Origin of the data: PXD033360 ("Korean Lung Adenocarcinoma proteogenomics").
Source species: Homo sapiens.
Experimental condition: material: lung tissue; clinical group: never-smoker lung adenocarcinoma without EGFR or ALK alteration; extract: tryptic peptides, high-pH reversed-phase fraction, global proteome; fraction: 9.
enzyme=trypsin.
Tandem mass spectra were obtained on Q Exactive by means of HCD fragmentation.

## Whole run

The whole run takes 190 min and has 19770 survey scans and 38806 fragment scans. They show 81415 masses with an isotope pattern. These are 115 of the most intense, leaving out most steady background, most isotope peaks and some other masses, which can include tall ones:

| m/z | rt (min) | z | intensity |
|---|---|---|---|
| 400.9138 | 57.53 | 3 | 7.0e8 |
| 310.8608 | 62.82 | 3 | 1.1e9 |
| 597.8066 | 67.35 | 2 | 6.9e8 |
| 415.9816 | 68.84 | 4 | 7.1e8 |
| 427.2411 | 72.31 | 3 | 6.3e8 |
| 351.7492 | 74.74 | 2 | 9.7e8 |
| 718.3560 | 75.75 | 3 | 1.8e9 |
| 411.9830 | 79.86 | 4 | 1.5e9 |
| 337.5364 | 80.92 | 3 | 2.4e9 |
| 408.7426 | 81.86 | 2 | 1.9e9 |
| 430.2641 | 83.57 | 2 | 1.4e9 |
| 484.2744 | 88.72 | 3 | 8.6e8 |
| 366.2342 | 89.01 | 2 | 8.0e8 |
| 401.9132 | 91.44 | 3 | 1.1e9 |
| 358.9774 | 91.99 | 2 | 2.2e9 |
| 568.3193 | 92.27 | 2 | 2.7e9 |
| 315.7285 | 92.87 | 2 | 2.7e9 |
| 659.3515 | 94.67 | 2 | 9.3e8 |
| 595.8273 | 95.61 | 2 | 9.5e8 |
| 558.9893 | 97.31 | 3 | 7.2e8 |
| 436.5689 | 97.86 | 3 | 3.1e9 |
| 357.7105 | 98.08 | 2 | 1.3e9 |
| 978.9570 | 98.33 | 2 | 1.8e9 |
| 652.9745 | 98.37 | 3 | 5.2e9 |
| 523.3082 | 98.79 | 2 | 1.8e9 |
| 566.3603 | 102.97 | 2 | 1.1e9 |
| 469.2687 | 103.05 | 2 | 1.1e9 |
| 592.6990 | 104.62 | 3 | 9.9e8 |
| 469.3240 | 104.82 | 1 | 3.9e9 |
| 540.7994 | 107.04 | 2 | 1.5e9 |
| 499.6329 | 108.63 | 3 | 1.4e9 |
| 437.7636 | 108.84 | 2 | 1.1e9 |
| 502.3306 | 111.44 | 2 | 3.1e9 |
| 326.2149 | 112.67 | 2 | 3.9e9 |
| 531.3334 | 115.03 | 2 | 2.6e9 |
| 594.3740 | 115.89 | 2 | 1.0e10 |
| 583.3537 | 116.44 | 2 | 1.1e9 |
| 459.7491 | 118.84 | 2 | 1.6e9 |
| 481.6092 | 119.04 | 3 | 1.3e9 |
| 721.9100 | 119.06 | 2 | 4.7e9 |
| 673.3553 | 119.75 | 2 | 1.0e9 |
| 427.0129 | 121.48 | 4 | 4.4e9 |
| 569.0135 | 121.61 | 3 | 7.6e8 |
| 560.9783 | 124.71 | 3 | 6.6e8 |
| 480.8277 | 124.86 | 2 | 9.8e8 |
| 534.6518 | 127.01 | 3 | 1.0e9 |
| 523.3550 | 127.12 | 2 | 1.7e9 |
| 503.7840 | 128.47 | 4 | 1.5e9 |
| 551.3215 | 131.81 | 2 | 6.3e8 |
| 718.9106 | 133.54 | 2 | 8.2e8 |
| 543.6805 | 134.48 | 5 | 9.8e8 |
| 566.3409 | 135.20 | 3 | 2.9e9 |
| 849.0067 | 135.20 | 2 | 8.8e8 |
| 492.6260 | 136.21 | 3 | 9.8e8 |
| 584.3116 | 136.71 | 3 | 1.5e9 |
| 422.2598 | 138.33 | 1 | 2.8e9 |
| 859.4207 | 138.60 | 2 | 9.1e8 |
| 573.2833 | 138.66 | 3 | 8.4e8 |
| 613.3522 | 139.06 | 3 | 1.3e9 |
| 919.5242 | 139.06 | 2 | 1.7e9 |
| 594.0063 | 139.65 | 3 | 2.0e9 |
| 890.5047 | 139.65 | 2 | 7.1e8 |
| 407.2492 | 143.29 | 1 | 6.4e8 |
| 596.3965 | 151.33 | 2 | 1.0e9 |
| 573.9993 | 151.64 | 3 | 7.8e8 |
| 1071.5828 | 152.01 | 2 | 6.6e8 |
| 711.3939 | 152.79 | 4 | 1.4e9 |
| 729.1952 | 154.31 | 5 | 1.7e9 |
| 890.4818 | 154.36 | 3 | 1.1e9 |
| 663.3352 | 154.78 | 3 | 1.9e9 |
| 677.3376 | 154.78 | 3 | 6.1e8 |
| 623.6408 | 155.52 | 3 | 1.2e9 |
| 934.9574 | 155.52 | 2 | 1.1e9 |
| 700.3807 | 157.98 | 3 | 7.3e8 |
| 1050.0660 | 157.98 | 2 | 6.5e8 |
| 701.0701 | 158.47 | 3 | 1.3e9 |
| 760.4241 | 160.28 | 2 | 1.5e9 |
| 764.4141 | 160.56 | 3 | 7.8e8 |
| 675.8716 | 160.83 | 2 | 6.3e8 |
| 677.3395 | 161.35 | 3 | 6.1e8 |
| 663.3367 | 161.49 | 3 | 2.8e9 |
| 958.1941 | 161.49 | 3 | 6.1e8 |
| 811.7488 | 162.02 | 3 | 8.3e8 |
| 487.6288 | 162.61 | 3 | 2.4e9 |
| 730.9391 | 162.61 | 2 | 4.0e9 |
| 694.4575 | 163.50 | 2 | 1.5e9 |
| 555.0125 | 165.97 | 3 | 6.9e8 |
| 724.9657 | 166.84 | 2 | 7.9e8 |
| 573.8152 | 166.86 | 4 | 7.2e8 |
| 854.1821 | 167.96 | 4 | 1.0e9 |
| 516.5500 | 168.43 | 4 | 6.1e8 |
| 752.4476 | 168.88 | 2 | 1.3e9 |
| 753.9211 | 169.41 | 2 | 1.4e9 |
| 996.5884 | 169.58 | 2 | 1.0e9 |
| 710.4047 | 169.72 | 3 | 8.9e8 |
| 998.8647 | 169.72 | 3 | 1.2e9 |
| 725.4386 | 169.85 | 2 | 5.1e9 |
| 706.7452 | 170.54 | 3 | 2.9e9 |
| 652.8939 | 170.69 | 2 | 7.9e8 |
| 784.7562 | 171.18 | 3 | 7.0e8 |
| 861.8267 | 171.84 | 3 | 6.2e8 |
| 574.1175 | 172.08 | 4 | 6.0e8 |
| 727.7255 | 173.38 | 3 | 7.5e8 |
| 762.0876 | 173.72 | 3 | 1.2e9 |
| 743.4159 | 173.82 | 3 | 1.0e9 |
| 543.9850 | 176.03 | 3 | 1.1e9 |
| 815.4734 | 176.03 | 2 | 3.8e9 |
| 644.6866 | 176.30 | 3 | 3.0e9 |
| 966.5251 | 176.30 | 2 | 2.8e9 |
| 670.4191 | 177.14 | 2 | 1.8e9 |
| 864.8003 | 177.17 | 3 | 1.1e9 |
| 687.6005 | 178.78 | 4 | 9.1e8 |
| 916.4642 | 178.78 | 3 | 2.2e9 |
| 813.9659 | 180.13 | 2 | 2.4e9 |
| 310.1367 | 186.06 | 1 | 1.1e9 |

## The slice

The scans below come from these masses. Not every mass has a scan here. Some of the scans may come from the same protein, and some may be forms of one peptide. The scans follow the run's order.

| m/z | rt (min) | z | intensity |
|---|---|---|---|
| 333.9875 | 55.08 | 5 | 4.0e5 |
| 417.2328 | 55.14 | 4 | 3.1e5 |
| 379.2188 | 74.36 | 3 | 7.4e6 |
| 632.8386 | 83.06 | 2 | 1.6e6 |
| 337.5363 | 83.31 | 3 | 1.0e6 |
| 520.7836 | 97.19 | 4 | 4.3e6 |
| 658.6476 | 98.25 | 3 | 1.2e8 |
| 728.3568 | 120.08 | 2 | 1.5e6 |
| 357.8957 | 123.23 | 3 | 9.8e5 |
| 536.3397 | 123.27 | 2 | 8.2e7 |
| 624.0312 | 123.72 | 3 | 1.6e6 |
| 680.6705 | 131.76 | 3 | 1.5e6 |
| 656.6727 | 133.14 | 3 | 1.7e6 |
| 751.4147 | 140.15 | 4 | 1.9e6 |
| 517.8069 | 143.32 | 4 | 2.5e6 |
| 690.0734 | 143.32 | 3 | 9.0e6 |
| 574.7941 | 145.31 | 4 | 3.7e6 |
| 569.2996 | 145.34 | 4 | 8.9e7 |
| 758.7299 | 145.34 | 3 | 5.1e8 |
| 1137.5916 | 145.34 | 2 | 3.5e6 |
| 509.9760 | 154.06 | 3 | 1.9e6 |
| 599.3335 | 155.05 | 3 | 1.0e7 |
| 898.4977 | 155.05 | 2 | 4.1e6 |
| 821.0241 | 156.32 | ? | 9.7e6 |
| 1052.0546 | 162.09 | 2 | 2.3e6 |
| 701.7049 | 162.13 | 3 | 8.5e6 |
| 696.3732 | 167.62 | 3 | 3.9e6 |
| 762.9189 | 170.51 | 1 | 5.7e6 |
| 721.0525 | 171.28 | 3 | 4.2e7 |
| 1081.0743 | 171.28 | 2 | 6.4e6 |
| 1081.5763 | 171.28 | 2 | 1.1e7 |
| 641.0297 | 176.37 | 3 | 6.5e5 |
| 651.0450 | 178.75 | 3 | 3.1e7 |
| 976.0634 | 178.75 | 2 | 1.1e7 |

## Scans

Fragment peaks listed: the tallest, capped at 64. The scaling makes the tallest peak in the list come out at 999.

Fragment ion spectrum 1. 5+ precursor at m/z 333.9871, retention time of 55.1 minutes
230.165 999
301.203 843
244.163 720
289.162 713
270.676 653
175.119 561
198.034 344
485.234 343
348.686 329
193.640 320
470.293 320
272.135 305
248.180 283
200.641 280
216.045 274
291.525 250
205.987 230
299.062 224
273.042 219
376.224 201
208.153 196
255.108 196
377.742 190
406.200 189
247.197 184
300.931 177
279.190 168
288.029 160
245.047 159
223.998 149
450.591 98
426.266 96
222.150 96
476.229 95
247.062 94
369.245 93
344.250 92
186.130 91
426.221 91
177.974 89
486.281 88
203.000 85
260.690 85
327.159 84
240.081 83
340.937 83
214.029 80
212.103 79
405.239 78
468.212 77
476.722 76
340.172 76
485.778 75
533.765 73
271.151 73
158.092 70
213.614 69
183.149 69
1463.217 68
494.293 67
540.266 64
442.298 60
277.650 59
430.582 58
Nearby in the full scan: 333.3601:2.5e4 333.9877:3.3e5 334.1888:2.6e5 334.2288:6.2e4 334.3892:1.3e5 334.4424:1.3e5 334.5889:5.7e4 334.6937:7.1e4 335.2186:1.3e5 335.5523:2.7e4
Potential peptides: {"[TMT6plex]-RTPIGTDRNHNR": "very strong, 99%"}
Peak identities:
244.163: b2²⁺
289.162: y2
175.119: y1
485.234: y8²⁺
348.686: y5²⁺
193.640: b1²⁺
470.293: b2-NH3
272.135: y2-NH3
376.224: b8³⁺
377.742: b5²⁺
406.200: y6²⁺
476.229: y8-H2O²⁺
426.221: y3
486.281: b7²⁺ 13C
476.722: y8-NH3²⁺
340.172: y5-NH3²⁺
485.778: b7²⁺
271.151: y2-H2O
158.092: y1-NH3
213.614: y3²⁺
540.266: y4

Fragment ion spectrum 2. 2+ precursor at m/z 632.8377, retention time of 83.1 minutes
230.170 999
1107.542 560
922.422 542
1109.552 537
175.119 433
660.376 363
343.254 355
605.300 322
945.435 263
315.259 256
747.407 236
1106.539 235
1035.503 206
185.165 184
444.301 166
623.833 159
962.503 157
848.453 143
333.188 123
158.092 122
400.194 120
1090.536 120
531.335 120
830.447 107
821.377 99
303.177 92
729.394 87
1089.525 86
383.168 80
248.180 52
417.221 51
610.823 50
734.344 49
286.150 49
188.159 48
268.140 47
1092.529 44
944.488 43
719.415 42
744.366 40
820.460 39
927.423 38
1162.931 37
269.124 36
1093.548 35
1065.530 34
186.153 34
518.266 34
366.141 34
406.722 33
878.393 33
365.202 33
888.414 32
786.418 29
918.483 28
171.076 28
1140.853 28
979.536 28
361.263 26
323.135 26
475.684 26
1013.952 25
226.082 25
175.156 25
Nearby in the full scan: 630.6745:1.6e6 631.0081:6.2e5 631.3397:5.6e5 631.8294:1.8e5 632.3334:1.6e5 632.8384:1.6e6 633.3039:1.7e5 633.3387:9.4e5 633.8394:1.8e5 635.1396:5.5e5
Potential peptides: {"[TMT6plex]-LTSESTNQR": "very strong, 99%"}
Peak identities:
230.170: cleaved tag
922.422: y8
175.119: y1
660.376: b4
343.254: b1
605.300: y5
315.259: a1
747.407: b5
444.301: b2
623.833: p-H2O²⁺
962.503: b7
848.453: b6
158.092: y1-NH3
400.194: y3-NH3
531.335: b3
830.447: b6-H2O
821.377: y7
303.177: y2
729.394: b5-H2O
417.221: y3
734.344: y6
286.150: y2-NH3
944.488: b7-H2O
719.415: a5
820.460: a6
518.266: y4

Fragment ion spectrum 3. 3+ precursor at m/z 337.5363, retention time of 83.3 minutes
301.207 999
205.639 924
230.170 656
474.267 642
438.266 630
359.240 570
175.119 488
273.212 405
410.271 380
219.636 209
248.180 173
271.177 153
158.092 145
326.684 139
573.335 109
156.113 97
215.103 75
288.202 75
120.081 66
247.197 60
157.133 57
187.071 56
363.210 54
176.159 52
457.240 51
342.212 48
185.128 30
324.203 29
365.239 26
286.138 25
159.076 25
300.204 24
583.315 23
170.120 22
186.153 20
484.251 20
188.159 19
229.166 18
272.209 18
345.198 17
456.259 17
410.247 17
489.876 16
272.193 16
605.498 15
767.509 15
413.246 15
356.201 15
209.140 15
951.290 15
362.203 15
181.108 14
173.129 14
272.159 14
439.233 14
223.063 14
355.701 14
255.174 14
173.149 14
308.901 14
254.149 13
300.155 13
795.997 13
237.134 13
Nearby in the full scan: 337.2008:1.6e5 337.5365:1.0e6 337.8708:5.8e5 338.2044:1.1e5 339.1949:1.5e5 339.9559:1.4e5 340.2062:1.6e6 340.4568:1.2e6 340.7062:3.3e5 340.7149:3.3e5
Potential peptides: {"[TMT6plex]-AHVDALR": "very strong, 99%"}
Peak identities:
301.207: b1
230.170: cleaved tag
474.267: y4
438.266: b2
359.240: y3
175.119: y1
273.212: a1
410.271: a2
219.636: b2²⁺
271.177: y2-NH3
158.092: y1-NH3
326.684: b4²⁺
573.335: y5
215.103: VD internal
288.202: y2
157.133: AL-CO internal
187.071: DA internal
457.240: y4-NH3
342.212: y3-NH3
185.128: AL internal
286.138: VDA internal
159.076: DA-CO internal
456.259: y4-H2O
209.140: HV-CO internal
362.203: b5²⁺
355.701: y6²⁺
300.155: DAL internal
237.134: HV internal

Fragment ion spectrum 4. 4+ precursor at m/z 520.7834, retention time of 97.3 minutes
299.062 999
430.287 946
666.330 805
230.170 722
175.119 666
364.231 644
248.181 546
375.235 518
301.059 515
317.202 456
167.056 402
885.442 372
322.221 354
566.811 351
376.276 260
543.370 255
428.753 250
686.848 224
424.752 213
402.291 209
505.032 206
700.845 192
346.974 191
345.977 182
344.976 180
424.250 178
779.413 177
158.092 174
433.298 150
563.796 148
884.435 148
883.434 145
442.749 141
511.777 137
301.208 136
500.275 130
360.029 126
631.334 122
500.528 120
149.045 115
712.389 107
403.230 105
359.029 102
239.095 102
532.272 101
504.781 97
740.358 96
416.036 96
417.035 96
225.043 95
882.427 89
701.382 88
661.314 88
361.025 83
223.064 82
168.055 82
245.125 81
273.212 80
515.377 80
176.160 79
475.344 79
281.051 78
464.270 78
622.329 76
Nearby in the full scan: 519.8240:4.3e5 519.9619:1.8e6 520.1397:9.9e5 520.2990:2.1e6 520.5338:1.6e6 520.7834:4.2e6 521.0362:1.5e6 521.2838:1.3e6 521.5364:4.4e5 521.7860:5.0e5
Potential peptides: {"[TMT6plex]-SLIM[Oxidation]EENK[TMT6plex]EEVER": "strong, 90%"}
Peak identities:
430.287: b2
230.170: cleaved tag
175.119: y1
317.202: b1
566.811: y7²⁺
543.370: b3
686.848: y9-H2O²⁺
402.291: a2
505.032: p-CH4SO⁴⁺ 13C
158.092: y1-NH3
631.334: y8²⁺
403.230: y3
532.272: y4
504.781: p-CH4SO⁴⁺
661.314: y5
515.377: a3
622.329: y8-H2O²⁺

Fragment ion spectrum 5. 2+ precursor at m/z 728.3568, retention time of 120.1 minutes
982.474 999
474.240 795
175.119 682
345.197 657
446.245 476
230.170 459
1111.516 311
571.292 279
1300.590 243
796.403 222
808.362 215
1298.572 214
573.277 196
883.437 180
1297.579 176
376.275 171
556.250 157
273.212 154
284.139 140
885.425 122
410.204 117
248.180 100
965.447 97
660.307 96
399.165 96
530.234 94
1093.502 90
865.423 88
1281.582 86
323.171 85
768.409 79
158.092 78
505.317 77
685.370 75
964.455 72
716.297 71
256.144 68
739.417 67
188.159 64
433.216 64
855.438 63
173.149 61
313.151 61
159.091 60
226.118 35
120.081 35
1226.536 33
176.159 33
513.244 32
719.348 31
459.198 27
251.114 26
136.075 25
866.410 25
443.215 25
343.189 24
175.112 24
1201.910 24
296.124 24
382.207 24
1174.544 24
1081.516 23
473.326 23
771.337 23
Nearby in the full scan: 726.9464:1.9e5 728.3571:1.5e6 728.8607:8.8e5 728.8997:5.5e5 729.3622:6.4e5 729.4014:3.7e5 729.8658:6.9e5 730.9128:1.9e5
Potential peptides: {"[TMT6plex]-DEPPQSPWDR": "very strong, 99%"}
Peak identities:
982.474: y8
474.240: b2
175.119: y1
345.197: b1
446.245: a2
230.170: cleaved tag
1111.516: y9
571.292: b3
796.403: b5
573.277: y4
883.437: b6
556.250: y4-NH3
284.139: PW internal
885.425: y7
410.204: PPQS internal
965.447: y8-NH3
660.307: y5
399.165: PWD internal
1093.502: y9-H2O
865.423: b6-H2O
323.171: PPQ internal
768.409: a5
158.092: y1-NH3
964.455: y8-H2O
256.144: PW-CO internal
855.438: a6
313.151: PQS internal
159.091: immonium W
226.118: PQ internal
719.348: p-H2O²⁺
459.198: y3-NH3
866.410: b6-NH3
443.215: y7²⁺
771.337: y6-NH3

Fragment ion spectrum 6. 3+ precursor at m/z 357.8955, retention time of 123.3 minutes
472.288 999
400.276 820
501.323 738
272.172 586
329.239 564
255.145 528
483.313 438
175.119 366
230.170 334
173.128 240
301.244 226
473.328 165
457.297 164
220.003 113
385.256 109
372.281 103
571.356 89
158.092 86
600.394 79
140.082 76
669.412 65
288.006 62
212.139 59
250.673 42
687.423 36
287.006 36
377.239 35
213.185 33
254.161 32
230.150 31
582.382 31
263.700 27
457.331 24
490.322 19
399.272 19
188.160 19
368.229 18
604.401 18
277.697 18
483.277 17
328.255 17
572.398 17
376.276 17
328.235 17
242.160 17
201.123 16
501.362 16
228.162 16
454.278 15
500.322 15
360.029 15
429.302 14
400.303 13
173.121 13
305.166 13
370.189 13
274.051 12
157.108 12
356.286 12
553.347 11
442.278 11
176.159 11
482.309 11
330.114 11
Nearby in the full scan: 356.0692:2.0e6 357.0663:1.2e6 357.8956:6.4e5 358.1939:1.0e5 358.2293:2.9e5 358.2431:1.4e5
Potential peptides: {"[TMT6plex]-VATVSLPR": "very strong, 99%"}
Peak identities:
472.288: y4
400.276: b2
501.323: b3
272.172: y2
329.239: b1
255.145: y2-NH3
483.313: b3-H2O
175.119: y1
230.170: cleaved tag
173.128: TV-CO internal
301.244: a1
473.328: a3
385.256: y3
372.281: a2
571.356: y5
158.092: y1-NH3
600.394: b4
669.412: b5-H2O
687.423: b5
254.161: y2-H2O
582.382: b4-H2O
368.229: y3-NH3
572.398: a4
201.123: TV internal
454.278: y4-H2O
157.108: y1-H2O
553.347: y5-H2O

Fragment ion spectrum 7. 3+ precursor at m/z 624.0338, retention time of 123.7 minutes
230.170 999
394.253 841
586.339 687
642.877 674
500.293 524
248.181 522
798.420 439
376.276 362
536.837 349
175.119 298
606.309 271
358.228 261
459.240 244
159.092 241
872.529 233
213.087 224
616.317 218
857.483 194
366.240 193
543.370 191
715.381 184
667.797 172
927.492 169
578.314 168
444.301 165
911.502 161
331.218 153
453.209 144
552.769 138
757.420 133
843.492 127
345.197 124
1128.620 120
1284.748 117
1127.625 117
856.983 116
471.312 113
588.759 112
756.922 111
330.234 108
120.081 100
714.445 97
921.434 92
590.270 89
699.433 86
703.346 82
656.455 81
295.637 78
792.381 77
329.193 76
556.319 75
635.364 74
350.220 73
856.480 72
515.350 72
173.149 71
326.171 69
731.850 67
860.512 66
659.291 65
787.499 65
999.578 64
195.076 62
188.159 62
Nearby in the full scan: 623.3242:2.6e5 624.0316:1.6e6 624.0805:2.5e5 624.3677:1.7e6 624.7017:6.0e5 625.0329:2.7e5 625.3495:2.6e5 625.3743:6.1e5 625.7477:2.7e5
Potential peptides: {"[TMT6plex]-QLDPDLVEAQRK[TMT6plex]": "very strong, 99%"}
Peak identities:
230.170: cleaved tag
586.339: b3
642.877: y9²⁺
798.420: b5
376.276: y1
536.837: y7²⁺
358.228: b1
366.240: y4²⁺
911.502: b6
843.492: y5-NH3
1284.748: y9
471.312: b2
330.234: a1
714.445: y4-NH3
515.350: y2-NH3
326.171: LDP internal
860.512: y5

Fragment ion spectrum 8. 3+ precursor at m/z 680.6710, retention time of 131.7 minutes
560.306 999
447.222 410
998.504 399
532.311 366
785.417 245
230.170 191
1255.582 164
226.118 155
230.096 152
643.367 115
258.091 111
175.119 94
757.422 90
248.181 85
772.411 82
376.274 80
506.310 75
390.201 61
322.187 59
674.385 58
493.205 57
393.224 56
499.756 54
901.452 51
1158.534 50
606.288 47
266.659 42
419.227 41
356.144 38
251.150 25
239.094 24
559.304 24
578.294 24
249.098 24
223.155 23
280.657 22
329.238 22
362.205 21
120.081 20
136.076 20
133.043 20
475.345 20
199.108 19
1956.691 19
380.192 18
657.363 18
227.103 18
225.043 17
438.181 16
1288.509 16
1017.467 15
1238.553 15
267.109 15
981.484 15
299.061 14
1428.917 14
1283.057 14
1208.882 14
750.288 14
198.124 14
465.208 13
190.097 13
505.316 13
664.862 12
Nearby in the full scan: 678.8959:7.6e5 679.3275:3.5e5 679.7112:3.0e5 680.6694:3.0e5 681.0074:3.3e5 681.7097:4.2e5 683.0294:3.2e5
Potential peptides: {"[TMT6plex]-C[Carbamidomethyl]GLPQPC[Carbamidomethyl]PEEHLAFR": "very strong, 99%"}
Peak identities:
560.306: b3
447.222: b2
998.504: y8
532.311: a3
785.417: b5
230.170: cleaved tag
1255.582: y10
226.118: PQ internal
230.096: PC[Carbamidomethyl]-CO internal
643.367: y5
258.091: PC[Carbamidomethyl] internal
175.119: y1
757.422: a5
772.411: y6
506.310: y4
390.201: b1
322.187: y2
493.205: PEEH internal
393.224: y3
499.756: y8²⁺
901.452: y7
1158.534: y9
606.288: PEEHL internal
419.227: a2
356.144: PEE internal
251.150: HL internal
249.098: EH-H2O internal
223.155: HL-CO internal
362.205: a1
120.081: immonium F
133.043: immonium C(cam)
199.108: PE-CO internal
380.192: EHL internal
657.363: b4
227.103: PE internal
1238.553: y10-NH3
267.109: EH internal
981.484: y8-NH3
750.288: PC[Carbamidomethyl]PEEH internal
198.124: PQ-CO internal

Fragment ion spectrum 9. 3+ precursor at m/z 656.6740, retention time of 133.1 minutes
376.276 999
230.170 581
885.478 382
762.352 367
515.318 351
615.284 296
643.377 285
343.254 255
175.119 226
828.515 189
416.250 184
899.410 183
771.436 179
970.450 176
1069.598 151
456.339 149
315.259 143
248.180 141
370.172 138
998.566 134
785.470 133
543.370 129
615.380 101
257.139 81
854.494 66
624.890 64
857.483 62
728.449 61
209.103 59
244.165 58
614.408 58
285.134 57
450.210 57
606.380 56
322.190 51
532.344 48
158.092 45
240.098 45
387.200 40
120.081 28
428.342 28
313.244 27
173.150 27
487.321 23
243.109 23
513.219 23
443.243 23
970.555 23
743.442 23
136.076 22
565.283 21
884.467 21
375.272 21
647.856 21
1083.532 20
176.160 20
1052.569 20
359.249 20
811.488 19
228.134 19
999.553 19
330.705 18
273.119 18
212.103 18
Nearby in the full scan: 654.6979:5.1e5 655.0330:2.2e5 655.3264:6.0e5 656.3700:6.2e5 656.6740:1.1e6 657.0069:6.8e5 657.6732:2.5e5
Potential peptides: {"[TMT6plex]-WVQQNIAHFGGNPDR": "very strong, 99%"}
Peak identities:
230.170: cleaved tag
885.478: b5
762.352: y7
515.318: b2
615.284: y6
643.377: b3
175.119: y1
416.250: b1
899.410: y8
771.436: b4
970.450: y9
1069.598: b7
370.172: y3-NH3
998.566: b6
615.380: a3
257.139: HF-CO internal
857.483: a5
209.103: AH internal
285.134: HF internal
450.210: y8²⁺
322.190: IAH internal
158.092: y1-NH3
387.200: y3
120.081: immonium F
487.321: a2
243.109: QN internal
743.442: a4
1083.532: y10
1052.569: b7-NH3
228.134: VQ internal
273.119: y2-NH3
212.103: NP internal

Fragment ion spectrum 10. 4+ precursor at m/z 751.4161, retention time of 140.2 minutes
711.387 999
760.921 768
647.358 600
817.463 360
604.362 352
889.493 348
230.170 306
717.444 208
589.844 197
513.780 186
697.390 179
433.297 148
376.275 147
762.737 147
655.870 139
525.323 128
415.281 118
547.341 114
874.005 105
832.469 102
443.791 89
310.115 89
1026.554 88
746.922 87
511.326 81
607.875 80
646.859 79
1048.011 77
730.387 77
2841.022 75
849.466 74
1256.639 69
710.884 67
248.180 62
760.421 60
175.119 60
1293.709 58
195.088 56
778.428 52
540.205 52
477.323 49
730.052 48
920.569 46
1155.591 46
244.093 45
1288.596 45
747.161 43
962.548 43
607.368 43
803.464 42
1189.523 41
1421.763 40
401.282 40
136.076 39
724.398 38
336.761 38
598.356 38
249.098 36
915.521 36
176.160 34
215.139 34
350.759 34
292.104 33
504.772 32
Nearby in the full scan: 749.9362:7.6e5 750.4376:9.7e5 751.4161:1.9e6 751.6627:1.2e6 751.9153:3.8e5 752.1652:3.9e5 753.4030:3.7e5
Potential peptides: {"[TMT6plex]-K[TMT6plex]IEGYEDQVLITEHGDLGNGK[TMT6plex]": "very strong, 99%"}
Peak identities:
711.387: b8²⁺
760.921: b9²⁺
647.358: b7²⁺
817.463: b10²⁺
604.362: y4
889.493: y7
230.170: cleaved tag
717.444: y5
589.844: b6²⁺
513.780: y8²⁺
433.297: y2
376.275: y1
762.737: b16³⁺
525.323: b5²⁺
415.281: b3²⁺
547.341: y3
874.005: b11²⁺
832.469: y6
443.791: b4²⁺
310.115: HGD internal
1026.554: y8
1256.639: y10
1293.709: b7
195.088: HG internal
1155.591: y9
244.093: DQ internal
747.161: p-NH3⁴⁺
1421.763: b8
136.076: immonium Y
724.398: b15³⁺
915.521: b12-H2O²⁺
215.139: IT internal
350.759: b2²⁺
504.772: y8-H2O²⁺

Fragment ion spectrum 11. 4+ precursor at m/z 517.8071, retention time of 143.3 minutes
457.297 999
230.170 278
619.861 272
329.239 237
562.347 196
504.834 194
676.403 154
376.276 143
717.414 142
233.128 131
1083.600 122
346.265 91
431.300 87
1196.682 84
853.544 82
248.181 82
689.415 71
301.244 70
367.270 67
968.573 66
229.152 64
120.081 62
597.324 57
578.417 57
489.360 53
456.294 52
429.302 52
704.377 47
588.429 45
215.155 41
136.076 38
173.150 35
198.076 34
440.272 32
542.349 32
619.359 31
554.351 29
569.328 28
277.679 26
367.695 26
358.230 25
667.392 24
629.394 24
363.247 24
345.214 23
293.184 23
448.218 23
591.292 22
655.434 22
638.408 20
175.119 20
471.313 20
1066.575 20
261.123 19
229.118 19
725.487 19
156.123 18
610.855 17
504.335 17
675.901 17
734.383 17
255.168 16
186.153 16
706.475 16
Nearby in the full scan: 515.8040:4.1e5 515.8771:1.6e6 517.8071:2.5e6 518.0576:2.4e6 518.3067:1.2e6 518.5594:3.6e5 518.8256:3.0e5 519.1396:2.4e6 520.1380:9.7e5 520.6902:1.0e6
Potential peptides: {"[TMT6plex]-VQPYLDDFQK[TMT6plex]K[TMT6plex]": "very strong, 99%"}
Peak identities:
457.297: b2
230.170: cleaved tag
619.861: y6²⁺
329.239: b1
562.347: y5²⁺
504.834: y4²⁺
676.403: y7²⁺
376.276: y1
717.414: b4
233.128: PY-CO internal
431.300: y3²⁺
689.415: a4
301.244: a1
367.270: y2²⁺
120.081: immonium F
429.302: a2
136.076: immonium Y
440.272: b2-NH3
554.351: b3
667.392: y7-H2O²⁺
261.123: PY internal
229.118: LD internal
610.855: y6-H2O²⁺

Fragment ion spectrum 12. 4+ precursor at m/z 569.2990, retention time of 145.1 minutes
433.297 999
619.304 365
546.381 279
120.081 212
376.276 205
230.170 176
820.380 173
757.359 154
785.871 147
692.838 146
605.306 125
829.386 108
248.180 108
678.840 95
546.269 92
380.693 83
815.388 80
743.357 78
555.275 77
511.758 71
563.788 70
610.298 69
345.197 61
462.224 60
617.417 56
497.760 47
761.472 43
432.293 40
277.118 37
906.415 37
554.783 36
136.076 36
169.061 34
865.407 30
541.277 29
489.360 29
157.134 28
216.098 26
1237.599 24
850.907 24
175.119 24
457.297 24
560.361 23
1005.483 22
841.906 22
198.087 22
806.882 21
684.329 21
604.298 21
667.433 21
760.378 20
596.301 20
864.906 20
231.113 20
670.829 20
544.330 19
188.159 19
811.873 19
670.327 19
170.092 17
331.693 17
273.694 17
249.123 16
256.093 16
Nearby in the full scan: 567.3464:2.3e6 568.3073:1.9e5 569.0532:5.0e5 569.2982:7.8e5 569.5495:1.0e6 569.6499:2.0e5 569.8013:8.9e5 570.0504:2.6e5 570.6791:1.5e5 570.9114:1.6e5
Potential peptides: {"[TMT6plex]-DSGRDYVSQFEGSALGK[TMT6plex]": "very strong, 99%"}
Peak identities:
433.297: y2
619.304: b9²⁺
546.381: y3
120.081: immonium F
376.276: y1
230.170: cleaved tag
820.380: b13-H2O²⁺
757.359: b11²⁺
785.871: b12²⁺
692.838: b10²⁺
829.386: b13²⁺
546.269: b8-H2O²⁺
380.693: b5²⁺
743.357: b5-NH3
555.275: b8²⁺
511.758: b7²⁺
610.298: b9-H2O²⁺
345.197: b1
462.224: b6²⁺
617.417: y4
761.472: y6
277.118: FE internal
906.415: b6-NH3
136.076: immonium Y
865.407: b14²⁺ 13C
216.098: SQ internal
1237.599: b9
1005.483: b7-NH3
198.087: SQ-H2O internal
684.329: b10-NH3²⁺
760.378: b5
864.906: b14²⁺
273.694: y3²⁺
249.123: FE-CO internal

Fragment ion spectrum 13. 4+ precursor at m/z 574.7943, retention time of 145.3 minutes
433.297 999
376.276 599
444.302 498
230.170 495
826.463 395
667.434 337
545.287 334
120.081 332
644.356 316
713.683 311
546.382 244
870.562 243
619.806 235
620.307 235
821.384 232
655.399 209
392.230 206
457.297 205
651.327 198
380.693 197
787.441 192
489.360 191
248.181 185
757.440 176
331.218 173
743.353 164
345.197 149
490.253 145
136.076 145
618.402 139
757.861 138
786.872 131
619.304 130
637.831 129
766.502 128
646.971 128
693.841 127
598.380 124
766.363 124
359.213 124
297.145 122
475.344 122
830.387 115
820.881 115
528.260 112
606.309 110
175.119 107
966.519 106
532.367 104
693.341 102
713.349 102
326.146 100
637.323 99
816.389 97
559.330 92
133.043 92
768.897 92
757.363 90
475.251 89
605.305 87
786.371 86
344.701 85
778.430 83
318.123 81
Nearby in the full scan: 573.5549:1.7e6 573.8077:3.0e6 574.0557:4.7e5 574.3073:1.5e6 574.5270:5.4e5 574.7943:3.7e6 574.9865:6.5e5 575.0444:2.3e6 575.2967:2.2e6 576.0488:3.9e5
Potential peptides: no peptide assigned

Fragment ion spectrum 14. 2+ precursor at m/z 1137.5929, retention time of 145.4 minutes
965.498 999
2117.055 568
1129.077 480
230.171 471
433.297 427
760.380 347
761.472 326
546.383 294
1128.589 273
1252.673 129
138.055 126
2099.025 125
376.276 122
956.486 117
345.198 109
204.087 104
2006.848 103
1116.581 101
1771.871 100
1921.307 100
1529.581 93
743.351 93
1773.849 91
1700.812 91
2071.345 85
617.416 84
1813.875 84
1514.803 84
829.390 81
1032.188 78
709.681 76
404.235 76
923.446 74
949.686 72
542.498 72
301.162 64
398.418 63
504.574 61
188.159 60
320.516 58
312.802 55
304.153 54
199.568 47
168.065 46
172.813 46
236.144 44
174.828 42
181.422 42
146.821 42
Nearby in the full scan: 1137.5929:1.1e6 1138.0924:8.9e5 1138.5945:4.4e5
The same neutral mass as scan 12, in a different charge state and at about the same time. Recurring here: scan 12's b1, b5, b13²⁺, y1, y2, y3, y4 and y6.
Potential peptides: {"[TMT6plex]-DSGRDYVSQFEGSALGK[TMT6plex]": "very strong, 99%"}
Peak identities:
965.498: y16²⁺
1129.077: p-NH3²⁺
230.171: cleaved tag
433.297: y2
760.380: b5
761.472: y6
546.383: y3
1128.589: p-H2O²⁺
1252.673: y10
376.276: y1
956.486: y16-H2O²⁺
345.198: b1
743.351: b5-NH3
617.416: y4
1514.803: y12
829.390: b13²⁺
404.235: a2
923.446: b6
301.162: SGR internal

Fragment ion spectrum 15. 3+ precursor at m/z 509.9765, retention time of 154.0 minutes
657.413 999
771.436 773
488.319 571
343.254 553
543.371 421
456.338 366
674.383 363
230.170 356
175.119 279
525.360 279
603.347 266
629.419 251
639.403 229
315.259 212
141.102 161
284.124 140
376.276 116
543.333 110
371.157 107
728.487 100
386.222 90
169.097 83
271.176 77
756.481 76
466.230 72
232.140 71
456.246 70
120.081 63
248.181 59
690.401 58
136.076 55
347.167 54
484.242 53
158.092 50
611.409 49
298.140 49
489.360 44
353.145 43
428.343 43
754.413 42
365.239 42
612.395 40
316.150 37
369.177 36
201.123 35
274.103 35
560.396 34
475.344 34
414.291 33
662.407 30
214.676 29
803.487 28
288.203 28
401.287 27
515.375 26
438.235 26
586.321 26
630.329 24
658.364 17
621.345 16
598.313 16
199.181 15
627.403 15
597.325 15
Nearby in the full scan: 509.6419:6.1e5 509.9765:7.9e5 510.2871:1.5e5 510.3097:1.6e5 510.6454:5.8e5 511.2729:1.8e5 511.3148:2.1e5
Potential peptides: {"[TMT6plex]-IISNVPADSLIR via the M+1 peak": "very strong, 99%"}
Peak identities:
657.413: b4
771.436: y7
488.319: y4
343.254: b1
543.371: b3
456.338: b2
674.383: y6
230.170: cleaved tag
175.119: y1
525.360: b3-H2O
603.347: y5
629.419: a4
639.403: b4-H2O
315.259: a1
141.102: PA-CO internal
284.124: PAD internal
371.157: PADS internal
728.487: a5
386.222: y7²⁺
169.097: PA internal
271.176: y2-NH3
756.481: b5
484.242: PADSL internal
158.092: y1-NH3
298.140: DSL-H2O internal
428.343: a2
754.413: y7-NH3
316.150: DSL internal
201.123: IS internal
274.103: ADS internal
288.203: y2
401.287: y3
515.375: a3
586.321: y5-NH3
597.325: PADSLI internal

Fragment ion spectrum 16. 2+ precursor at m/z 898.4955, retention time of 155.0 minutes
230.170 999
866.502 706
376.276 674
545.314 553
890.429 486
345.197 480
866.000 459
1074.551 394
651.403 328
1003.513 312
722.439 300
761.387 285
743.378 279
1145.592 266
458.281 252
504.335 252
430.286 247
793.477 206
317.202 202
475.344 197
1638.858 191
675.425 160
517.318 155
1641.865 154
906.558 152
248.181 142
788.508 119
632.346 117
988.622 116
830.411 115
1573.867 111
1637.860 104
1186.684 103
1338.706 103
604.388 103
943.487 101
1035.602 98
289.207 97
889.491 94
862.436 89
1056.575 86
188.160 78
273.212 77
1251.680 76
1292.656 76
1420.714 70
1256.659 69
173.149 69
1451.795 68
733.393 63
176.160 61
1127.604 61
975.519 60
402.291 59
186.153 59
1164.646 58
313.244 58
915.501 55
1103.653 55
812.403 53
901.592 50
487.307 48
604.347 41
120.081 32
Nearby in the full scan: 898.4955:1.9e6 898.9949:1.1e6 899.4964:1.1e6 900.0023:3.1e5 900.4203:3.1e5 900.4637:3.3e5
Potential peptides: {"[TMT6plex]-DLSSEELAAFQK[TMT6plex]": "very strong, 99%"}
Peak identities:
230.170: cleaved tag
376.276: y1
545.314: b3
890.429: b6
345.197: b1
1074.551: b8
651.403: y3
1003.513: b7
722.439: y4
761.387: b5
743.378: b5-H2O
1145.592: b9
458.281: b2
504.335: y2
430.286: a2
793.477: y5
317.202: a1
517.318: a3
906.558: y6
632.346: b4
1338.706: y10
1035.602: y7
889.491: p-H2O²⁺
862.436: a6
1251.680: y9
1292.656: b10
1420.714: b11
1451.795: y11
733.393: a5
975.519: a7
1164.646: y8
487.307: y2-NH3
604.347: a4
120.081: immonium F
Likely interfering peptide: [TMT6plex]-SLDM[Oxidation]DSIIAEVK[TMT6plex]/2 at m/z 898.00, with y2 475.344, y3 604.388, y4 675.425, y5 788.508, y6 901.592, y7 988.622, y8 1103.653

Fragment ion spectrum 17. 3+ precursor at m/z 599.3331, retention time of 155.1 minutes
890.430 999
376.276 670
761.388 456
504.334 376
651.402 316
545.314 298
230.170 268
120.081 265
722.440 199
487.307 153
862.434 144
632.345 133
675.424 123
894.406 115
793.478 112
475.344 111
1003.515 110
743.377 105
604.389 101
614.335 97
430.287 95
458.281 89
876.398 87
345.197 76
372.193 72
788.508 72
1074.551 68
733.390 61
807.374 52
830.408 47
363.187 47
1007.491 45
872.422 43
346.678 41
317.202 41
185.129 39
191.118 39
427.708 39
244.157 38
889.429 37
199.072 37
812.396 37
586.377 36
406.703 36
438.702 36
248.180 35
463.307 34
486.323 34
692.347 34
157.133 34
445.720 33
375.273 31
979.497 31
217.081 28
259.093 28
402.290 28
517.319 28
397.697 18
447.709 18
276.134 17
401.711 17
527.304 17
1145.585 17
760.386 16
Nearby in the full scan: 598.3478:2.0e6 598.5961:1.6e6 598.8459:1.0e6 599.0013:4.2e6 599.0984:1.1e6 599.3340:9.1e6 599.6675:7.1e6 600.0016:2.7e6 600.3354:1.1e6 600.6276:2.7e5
The same neutral mass as scan 16, in a different charge state and at about the same time. Shared peaks include scan 16's b7, b8, b9, y1, y2, y3, y4 and y5.
Potential peptides: {"[TMT6plex]-DLSSEELAAFQK[TMT6plex]": "very strong, 99%"}
Peak identities:
890.430: b6
376.276: y1
761.388: b5
504.334: y2
651.402: y3
545.314: b3
230.170: cleaved tag
120.081: immonium F
722.440: y4
487.307: y2-NH3
862.434: a6
632.345: b4
793.478: y5
1003.515: b7
743.377: b5-H2O
614.335: b4-H2O
430.287: a2
458.281: b2
345.197: b1
1074.551: b8
733.390: a5
872.422: b6-H2O
317.202: a1
185.129: LA internal
244.157: y2-NH3²⁺
199.072: SE-H2O internal
486.323: y2-H2O
157.133: LA-CO internal
217.081: SE internal
259.093: EE internal
517.319: a3
276.134: FQ internal
527.304: b3-H2O
1145.585: b9

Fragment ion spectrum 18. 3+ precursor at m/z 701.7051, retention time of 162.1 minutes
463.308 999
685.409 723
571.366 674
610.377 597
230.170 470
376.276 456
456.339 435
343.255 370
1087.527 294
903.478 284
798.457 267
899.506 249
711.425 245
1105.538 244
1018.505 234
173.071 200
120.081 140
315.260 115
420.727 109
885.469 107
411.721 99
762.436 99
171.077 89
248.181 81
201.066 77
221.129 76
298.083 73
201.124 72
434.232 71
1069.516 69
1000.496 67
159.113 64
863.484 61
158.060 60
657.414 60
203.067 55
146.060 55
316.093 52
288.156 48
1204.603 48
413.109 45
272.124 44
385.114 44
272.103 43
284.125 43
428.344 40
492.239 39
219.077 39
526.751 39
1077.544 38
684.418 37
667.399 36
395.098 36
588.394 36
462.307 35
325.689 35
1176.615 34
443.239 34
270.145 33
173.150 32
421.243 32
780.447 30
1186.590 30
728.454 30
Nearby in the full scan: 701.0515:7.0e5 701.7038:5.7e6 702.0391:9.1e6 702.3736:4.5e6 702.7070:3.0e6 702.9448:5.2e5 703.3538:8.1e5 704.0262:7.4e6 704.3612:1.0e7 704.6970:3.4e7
Potential peptides: {"[TMT6plex]-LLDNW[Dioxidation]DSVTSTFSK[TMT6plex]": "strong, 90%"}
Peak identities:
463.308: y2
685.409: b4
571.366: b3
610.377: y3
230.170: cleaved tag
376.276: y1
456.339: b2
343.255: b1
1087.527: b7-H2O
903.478: b5
798.457: y5
899.506: y6
711.425: y4
1105.538: b7
1018.505: b6
120.081: immonium F
315.260: a1
885.469: b5-H2O
201.124: VT internal
1000.496: b6-H2O
657.414: a4
203.067: DS internal
288.156: SVT internal
1204.603: b8
428.344: a2
1077.544: a7
667.399: b4-H2O
1176.615: a8
270.145: SVT-H2O internal
780.447: y5-H2O
1186.590: b8-H2O

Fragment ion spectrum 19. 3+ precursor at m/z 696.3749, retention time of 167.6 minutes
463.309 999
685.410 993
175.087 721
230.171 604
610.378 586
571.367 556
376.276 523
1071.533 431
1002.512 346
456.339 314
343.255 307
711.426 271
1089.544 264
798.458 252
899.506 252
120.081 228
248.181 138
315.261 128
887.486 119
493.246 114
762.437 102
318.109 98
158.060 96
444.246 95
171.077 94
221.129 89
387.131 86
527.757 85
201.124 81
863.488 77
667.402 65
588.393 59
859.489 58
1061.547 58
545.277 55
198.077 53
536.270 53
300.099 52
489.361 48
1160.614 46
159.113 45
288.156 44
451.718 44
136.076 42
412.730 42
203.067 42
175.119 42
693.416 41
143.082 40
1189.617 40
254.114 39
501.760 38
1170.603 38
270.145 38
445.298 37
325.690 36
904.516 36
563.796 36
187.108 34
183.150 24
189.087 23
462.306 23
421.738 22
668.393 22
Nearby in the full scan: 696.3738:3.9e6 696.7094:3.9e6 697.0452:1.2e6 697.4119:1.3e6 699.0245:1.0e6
Relative to scan 18, the neutral mass is about 15.99 Da lighter. Recurring here: that scan's b3, b4, y1, y2, y3, y4, y5 and y6. Shifted by that mass: scan 18's b5 to 887.486, b6 to 1002.512, b7 to 1089.544.
Potential peptides: {"[TMT6plex]-LLDNW[Oxidation]DSVTSTFSK[TMT6plex]": "strong, 90%"}
Peak identities:
463.309: y2
685.410: b4
230.171: cleaved tag
610.378: y3
571.367: b3
376.276: y1
1071.533: b7-H2O
1002.512: b6
456.339: b2
343.255: b1
711.426: y4
1089.544: b7
798.458: y5
899.506: y6
120.081: immonium F
315.261: a1
887.486: b5
318.109: W[Oxidation]D internal
171.077: TS-H2O internal
201.124: VT internal
667.402: b4-H2O
859.489: a5
1061.547: a7
159.113: SV-CO internal
288.156: SVT internal
203.067: DS internal
693.416: y4-H2O
1170.603: b8-H2O
270.145: SVT-H2O internal
445.298: y2-H2O
187.108: SV internal
189.087: TS internal

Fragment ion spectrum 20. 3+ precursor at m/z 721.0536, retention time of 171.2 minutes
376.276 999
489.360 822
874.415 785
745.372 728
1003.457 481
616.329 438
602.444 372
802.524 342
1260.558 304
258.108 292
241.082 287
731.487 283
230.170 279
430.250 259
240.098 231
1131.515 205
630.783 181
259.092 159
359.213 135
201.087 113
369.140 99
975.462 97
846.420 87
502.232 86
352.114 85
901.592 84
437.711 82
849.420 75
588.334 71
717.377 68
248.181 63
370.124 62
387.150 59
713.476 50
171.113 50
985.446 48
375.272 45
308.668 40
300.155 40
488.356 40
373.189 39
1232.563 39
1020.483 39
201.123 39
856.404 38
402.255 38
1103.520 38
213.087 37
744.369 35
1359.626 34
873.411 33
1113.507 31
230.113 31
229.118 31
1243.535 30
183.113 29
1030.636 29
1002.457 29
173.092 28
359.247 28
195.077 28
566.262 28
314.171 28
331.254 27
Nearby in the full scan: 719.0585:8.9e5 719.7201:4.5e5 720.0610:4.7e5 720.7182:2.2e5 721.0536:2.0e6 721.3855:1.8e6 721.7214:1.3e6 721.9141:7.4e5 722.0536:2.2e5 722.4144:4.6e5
Potential peptides: {"[TMT6plex]-EAWEEEQEVAELLK[TMT6plex]": "very strong, 99%"}
Peak identities:
376.276: y1
489.360: y2
874.415: b5
745.372: b4
1003.457: b6
616.329: b3
602.444: y3
802.524: y5
1260.558: b8
258.108: EQ internal
241.082: EE-H2O internal
731.487: y4
230.170: cleaved tag
430.250: b2
240.098: EQ-H2O internal
1131.515: b7
259.092: EE internal
359.213: b1
201.087: AE internal
369.140: EEQ-H2O internal
975.462: a6
846.420: a5
901.592: y6
588.334: a3
717.377: a4
387.150: EEQ internal
713.476: y4-H2O
171.113: VA internal
985.446: b6-H2O
300.155: EVA internal
1232.563: a8
201.123: EV-CO internal
856.404: b5-H2O
402.255: a2
1103.520: a7
1359.626: b9
1113.507: b7-H2O
230.113: EQ-CO internal
229.118: EV internal
1243.535: b8-NH3
1030.636: y7
173.092: AE-CO internal
359.247: y1-NH3
314.171: AEL internal

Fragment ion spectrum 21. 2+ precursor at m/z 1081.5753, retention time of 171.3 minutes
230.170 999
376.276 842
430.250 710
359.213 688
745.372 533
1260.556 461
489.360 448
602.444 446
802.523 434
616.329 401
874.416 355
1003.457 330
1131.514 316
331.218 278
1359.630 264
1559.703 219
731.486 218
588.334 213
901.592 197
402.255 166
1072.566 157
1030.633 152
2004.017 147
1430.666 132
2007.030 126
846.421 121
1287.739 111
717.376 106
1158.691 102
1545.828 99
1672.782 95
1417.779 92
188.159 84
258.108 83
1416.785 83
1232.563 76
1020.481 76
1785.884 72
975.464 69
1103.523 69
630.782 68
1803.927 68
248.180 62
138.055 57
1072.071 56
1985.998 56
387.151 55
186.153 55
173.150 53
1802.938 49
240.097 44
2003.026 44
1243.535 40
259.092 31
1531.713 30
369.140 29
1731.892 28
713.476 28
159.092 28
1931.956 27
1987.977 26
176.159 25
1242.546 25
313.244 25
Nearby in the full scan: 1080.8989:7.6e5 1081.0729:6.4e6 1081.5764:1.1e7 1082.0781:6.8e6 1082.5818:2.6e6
Potential peptides: {"[TMT6plex]-EAWEEEQEVAELLK[TMT6plex] via the M+1 peak": "very strong, 99%"}
Peak identities:
230.170: cleaved tag
376.276: y1
430.250: b2
359.213: b1
745.372: b4
1260.556: b8
489.360: y2
602.444: y3
802.523: y5
616.329: b3
874.416: b5
1003.457: b6
1131.514: b7
331.218: a1
1359.630: b9
1559.703: b11
731.486: y4
588.334: a3
901.592: y6
402.255: a2
1072.566: p-NH3²⁺
1030.633: y7
1430.666: b10
846.421: a5
1287.739: y9
717.376: a4
1158.691: y8
1545.828: y11
1672.782: b12
1417.779: y10 13C
258.108: EQ internal
1416.785: y10
1232.563: a8
1785.884: b13
975.464: a6
1103.523: a7
1803.927: y13 13C
1072.071: p-H2O²⁺
387.151: EEQ internal
1802.938: y13
240.097: EQ-H2O internal
1243.535: b8-NH3
259.092: EE internal
1531.713: a11
369.140: EEQ-H2O internal
1731.892: y12
713.476: y4-H2O
159.092: immonium W
1242.546: b8-H2O

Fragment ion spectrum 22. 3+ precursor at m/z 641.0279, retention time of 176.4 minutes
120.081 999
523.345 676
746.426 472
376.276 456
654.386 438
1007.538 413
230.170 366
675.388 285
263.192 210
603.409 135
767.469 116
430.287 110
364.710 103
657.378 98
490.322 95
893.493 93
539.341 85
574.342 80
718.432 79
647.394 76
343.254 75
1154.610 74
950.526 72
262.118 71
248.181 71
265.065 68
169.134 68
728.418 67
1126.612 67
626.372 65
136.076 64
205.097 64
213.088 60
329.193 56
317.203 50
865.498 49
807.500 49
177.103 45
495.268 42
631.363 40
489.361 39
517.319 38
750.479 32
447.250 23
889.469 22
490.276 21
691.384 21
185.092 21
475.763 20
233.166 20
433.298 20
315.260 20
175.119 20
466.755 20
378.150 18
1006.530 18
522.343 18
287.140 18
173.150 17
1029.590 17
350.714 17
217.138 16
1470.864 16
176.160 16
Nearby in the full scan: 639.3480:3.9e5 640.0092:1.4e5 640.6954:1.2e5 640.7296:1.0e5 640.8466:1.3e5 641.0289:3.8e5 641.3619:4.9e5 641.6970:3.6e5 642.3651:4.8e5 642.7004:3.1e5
Potential peptides: {"[TMT6plex]-SLSGTAFGGFLMFK[TMT6plex]": "very strong, 99%"}
Peak identities:
120.081: immonium F
523.345: y2
746.426: b6
376.276: y1
654.386: y3
1007.538: b9
230.170: cleaved tag
675.388: b5
767.469: y4
430.287: b2
657.378: b5-H2O
893.493: b7
574.342: b4
718.432: a6
647.394: a5
1154.610: b10
262.118: FGG internal
728.418: b6-H2O
1126.612: a10
205.097: FG internal
317.203: b1
865.498: a7
177.103: FG-CO internal
517.319: b3

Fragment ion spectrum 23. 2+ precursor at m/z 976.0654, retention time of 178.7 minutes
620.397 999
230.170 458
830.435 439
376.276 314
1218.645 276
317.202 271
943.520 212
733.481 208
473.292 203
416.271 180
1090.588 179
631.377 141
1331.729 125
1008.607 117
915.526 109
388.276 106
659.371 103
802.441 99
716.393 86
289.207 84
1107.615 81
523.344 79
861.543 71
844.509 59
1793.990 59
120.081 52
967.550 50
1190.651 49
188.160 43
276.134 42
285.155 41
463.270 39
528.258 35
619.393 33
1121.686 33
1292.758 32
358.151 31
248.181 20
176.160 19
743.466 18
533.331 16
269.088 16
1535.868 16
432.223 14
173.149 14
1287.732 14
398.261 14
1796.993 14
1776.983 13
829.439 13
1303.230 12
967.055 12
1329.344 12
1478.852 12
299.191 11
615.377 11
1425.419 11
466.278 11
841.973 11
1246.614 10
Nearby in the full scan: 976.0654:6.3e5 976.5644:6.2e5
Potential peptides: {"[TMT6plex]-SVGWGNIFQLPFK[TMT6plex]": "very strong, 99%"}
Peak identities:
620.397: y3
230.170: cleaved tag
830.435: b6
376.276: y1
1218.645: b9
317.202: b1
943.520: b7
733.481: y4
473.292: b3
416.271: b2
1090.588: b8
631.377: a4
1331.729: b10
1008.607: y6
915.526: a7
388.276: a2
659.371: b4
802.441: a6
716.393: b5
289.207: a1
523.344: y2
861.543: y5
844.509: y5-NH3
120.081: immonium F
967.550: p-NH3²⁺
1190.651: a9
276.134: FQ internal
285.155: GNI internal
1121.686: y7
1292.758: y9
358.151: WGN internal
1535.868: y11
432.223: GNIF internal
398.261: b2-H2O
967.055: p-H2O²⁺

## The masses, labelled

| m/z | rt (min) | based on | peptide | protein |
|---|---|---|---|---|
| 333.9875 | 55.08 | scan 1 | [TMT6plex]-RTPIGTDRNHNR | BAZ1B |
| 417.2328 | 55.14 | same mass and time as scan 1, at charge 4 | [TMT6plex]-RTPIGTDRNHNR | BAZ1B |
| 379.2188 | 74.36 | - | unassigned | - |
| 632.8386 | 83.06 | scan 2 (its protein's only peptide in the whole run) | [TMT6plex]-LTSESTNQR | TMED4 (rests on one peptide) |
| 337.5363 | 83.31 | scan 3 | [TMT6plex]-AHVDALR | APOA1 |
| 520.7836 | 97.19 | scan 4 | [TMT6plex]-SLIM[Oxidation]EENK[TMT6plex]EEVER | MMRN2 |
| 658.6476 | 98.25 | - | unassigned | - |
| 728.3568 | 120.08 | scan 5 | [TMT6plex]-DEPPQSPWDR | APOA1 |
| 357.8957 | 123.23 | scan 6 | [TMT6plex]-VATVSLPR | Trypsin (P00761) of Sus scrofa, a contaminant |
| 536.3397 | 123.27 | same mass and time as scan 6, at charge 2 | [TMT6plex]-VATVSLPR | Trypsin (P00761) of Sus scrofa, a contaminant |
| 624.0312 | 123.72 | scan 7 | [TMT6plex]-QLDPDLVEAQRK[TMT6plex] | VCPIP1 |
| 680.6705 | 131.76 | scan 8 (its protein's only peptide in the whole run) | [TMT6plex]-C[Carbamidomethyl]GLPQPC[Carbamidomethyl]PEEHLAFR | FAM3A (rests on one peptide) |
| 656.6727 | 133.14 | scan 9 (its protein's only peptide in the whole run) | [TMT6plex]-WVQQNIAHFGGNPDR | CES2 (rests on one peptide) |
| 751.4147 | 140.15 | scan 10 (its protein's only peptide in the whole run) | [TMT6plex]-K[TMT6plex]IEGYEDQVLITEHGDLGNGK[TMT6plex] | CAPZA2 (rests on one peptide) |
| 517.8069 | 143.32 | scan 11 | [TMT6plex]-VQPYLDDFQK[TMT6plex]K[TMT6plex] | APOA1 |
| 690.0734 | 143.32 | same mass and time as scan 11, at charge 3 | [TMT6plex]-VQPYLDDFQK[TMT6plex]K[TMT6plex] | APOA1 |
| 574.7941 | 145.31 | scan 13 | unassigned | - |
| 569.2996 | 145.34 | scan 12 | [TMT6plex]-DSGRDYVSQFEGSALGK[TMT6plex] | APOA1 |
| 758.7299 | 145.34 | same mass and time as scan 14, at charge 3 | [TMT6plex]-DSGRDYVSQFEGSALGK[TMT6plex] | APOA1 |
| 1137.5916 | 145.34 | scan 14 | [TMT6plex]-DSGRDYVSQFEGSALGK[TMT6plex] | APOA1 |
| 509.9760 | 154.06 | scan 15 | [TMT6plex]-IISNVPADSLIR via the M+1 peak | BAZ1B |
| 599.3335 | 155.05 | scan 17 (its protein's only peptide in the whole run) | [TMT6plex]-DLSSEELAAFQK[TMT6plex] | MRPL11 (rests on one peptide) |
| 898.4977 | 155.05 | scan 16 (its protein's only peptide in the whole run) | [TMT6plex]-DLSSEELAAFQK[TMT6plex] | MRPL11 (rests on one peptide) |
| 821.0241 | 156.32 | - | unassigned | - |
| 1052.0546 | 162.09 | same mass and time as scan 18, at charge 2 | [TMT6plex]-LLDNW[Dioxidation]DSVTSTFSK[TMT6plex] | APOA1 |
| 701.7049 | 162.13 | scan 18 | [TMT6plex]-LLDNW[Dioxidation]DSVTSTFSK[TMT6plex] | APOA1 |
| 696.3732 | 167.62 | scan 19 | [TMT6plex]-LLDNW[Oxidation]DSVTSTFSK[TMT6plex] | APOA1 |
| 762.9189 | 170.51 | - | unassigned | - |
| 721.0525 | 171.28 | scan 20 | [TMT6plex]-EAWEEEQEVAELLK[TMT6plex] | BAZ1B |
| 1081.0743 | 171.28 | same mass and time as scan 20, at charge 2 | [TMT6plex]-EAWEEEQEVAELLK[TMT6plex] | BAZ1B |
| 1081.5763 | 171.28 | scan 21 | [TMT6plex]-EAWEEEQEVAELLK[TMT6plex] via the M+1 peak | BAZ1B |
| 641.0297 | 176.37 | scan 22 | [TMT6plex]-SLSGTAFGGFLMFK[TMT6plex] | MMRN2 |
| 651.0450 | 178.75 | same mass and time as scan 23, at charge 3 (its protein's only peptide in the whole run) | [TMT6plex]-SVGWGNIFQLPFK[TMT6plex] | UNC93B1 (rests on one peptide) |
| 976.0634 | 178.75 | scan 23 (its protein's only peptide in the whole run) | [TMT6plex]-SVGWGNIFQLPFK[TMT6plex] | UNC93B1 (rests on one peptide) |

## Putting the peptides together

- Scans 1, 15, 20 and 21: 3 peptides of Tyrosine-protein kinase BAZ1B (BAZ1B, Q9UIG0). These scans cover residues 64-77, 232-243 and 900-911 of its 1483 residues.
- Scans 3, 5, 11, 12, 14, 18 and 19: 5 peptides of Apolipoprotein A-I (APOA1, P02647). These scans cover residues 25-34, 48-64, 70-83, 121-131 and 178-184 of its 267 residues.
- Scans 4 and 22: 2 peptides of Multimerin-2 (MMRN2, Q9H8L6). These scans cover residues 454-466 and 935-948 of its 949 residues.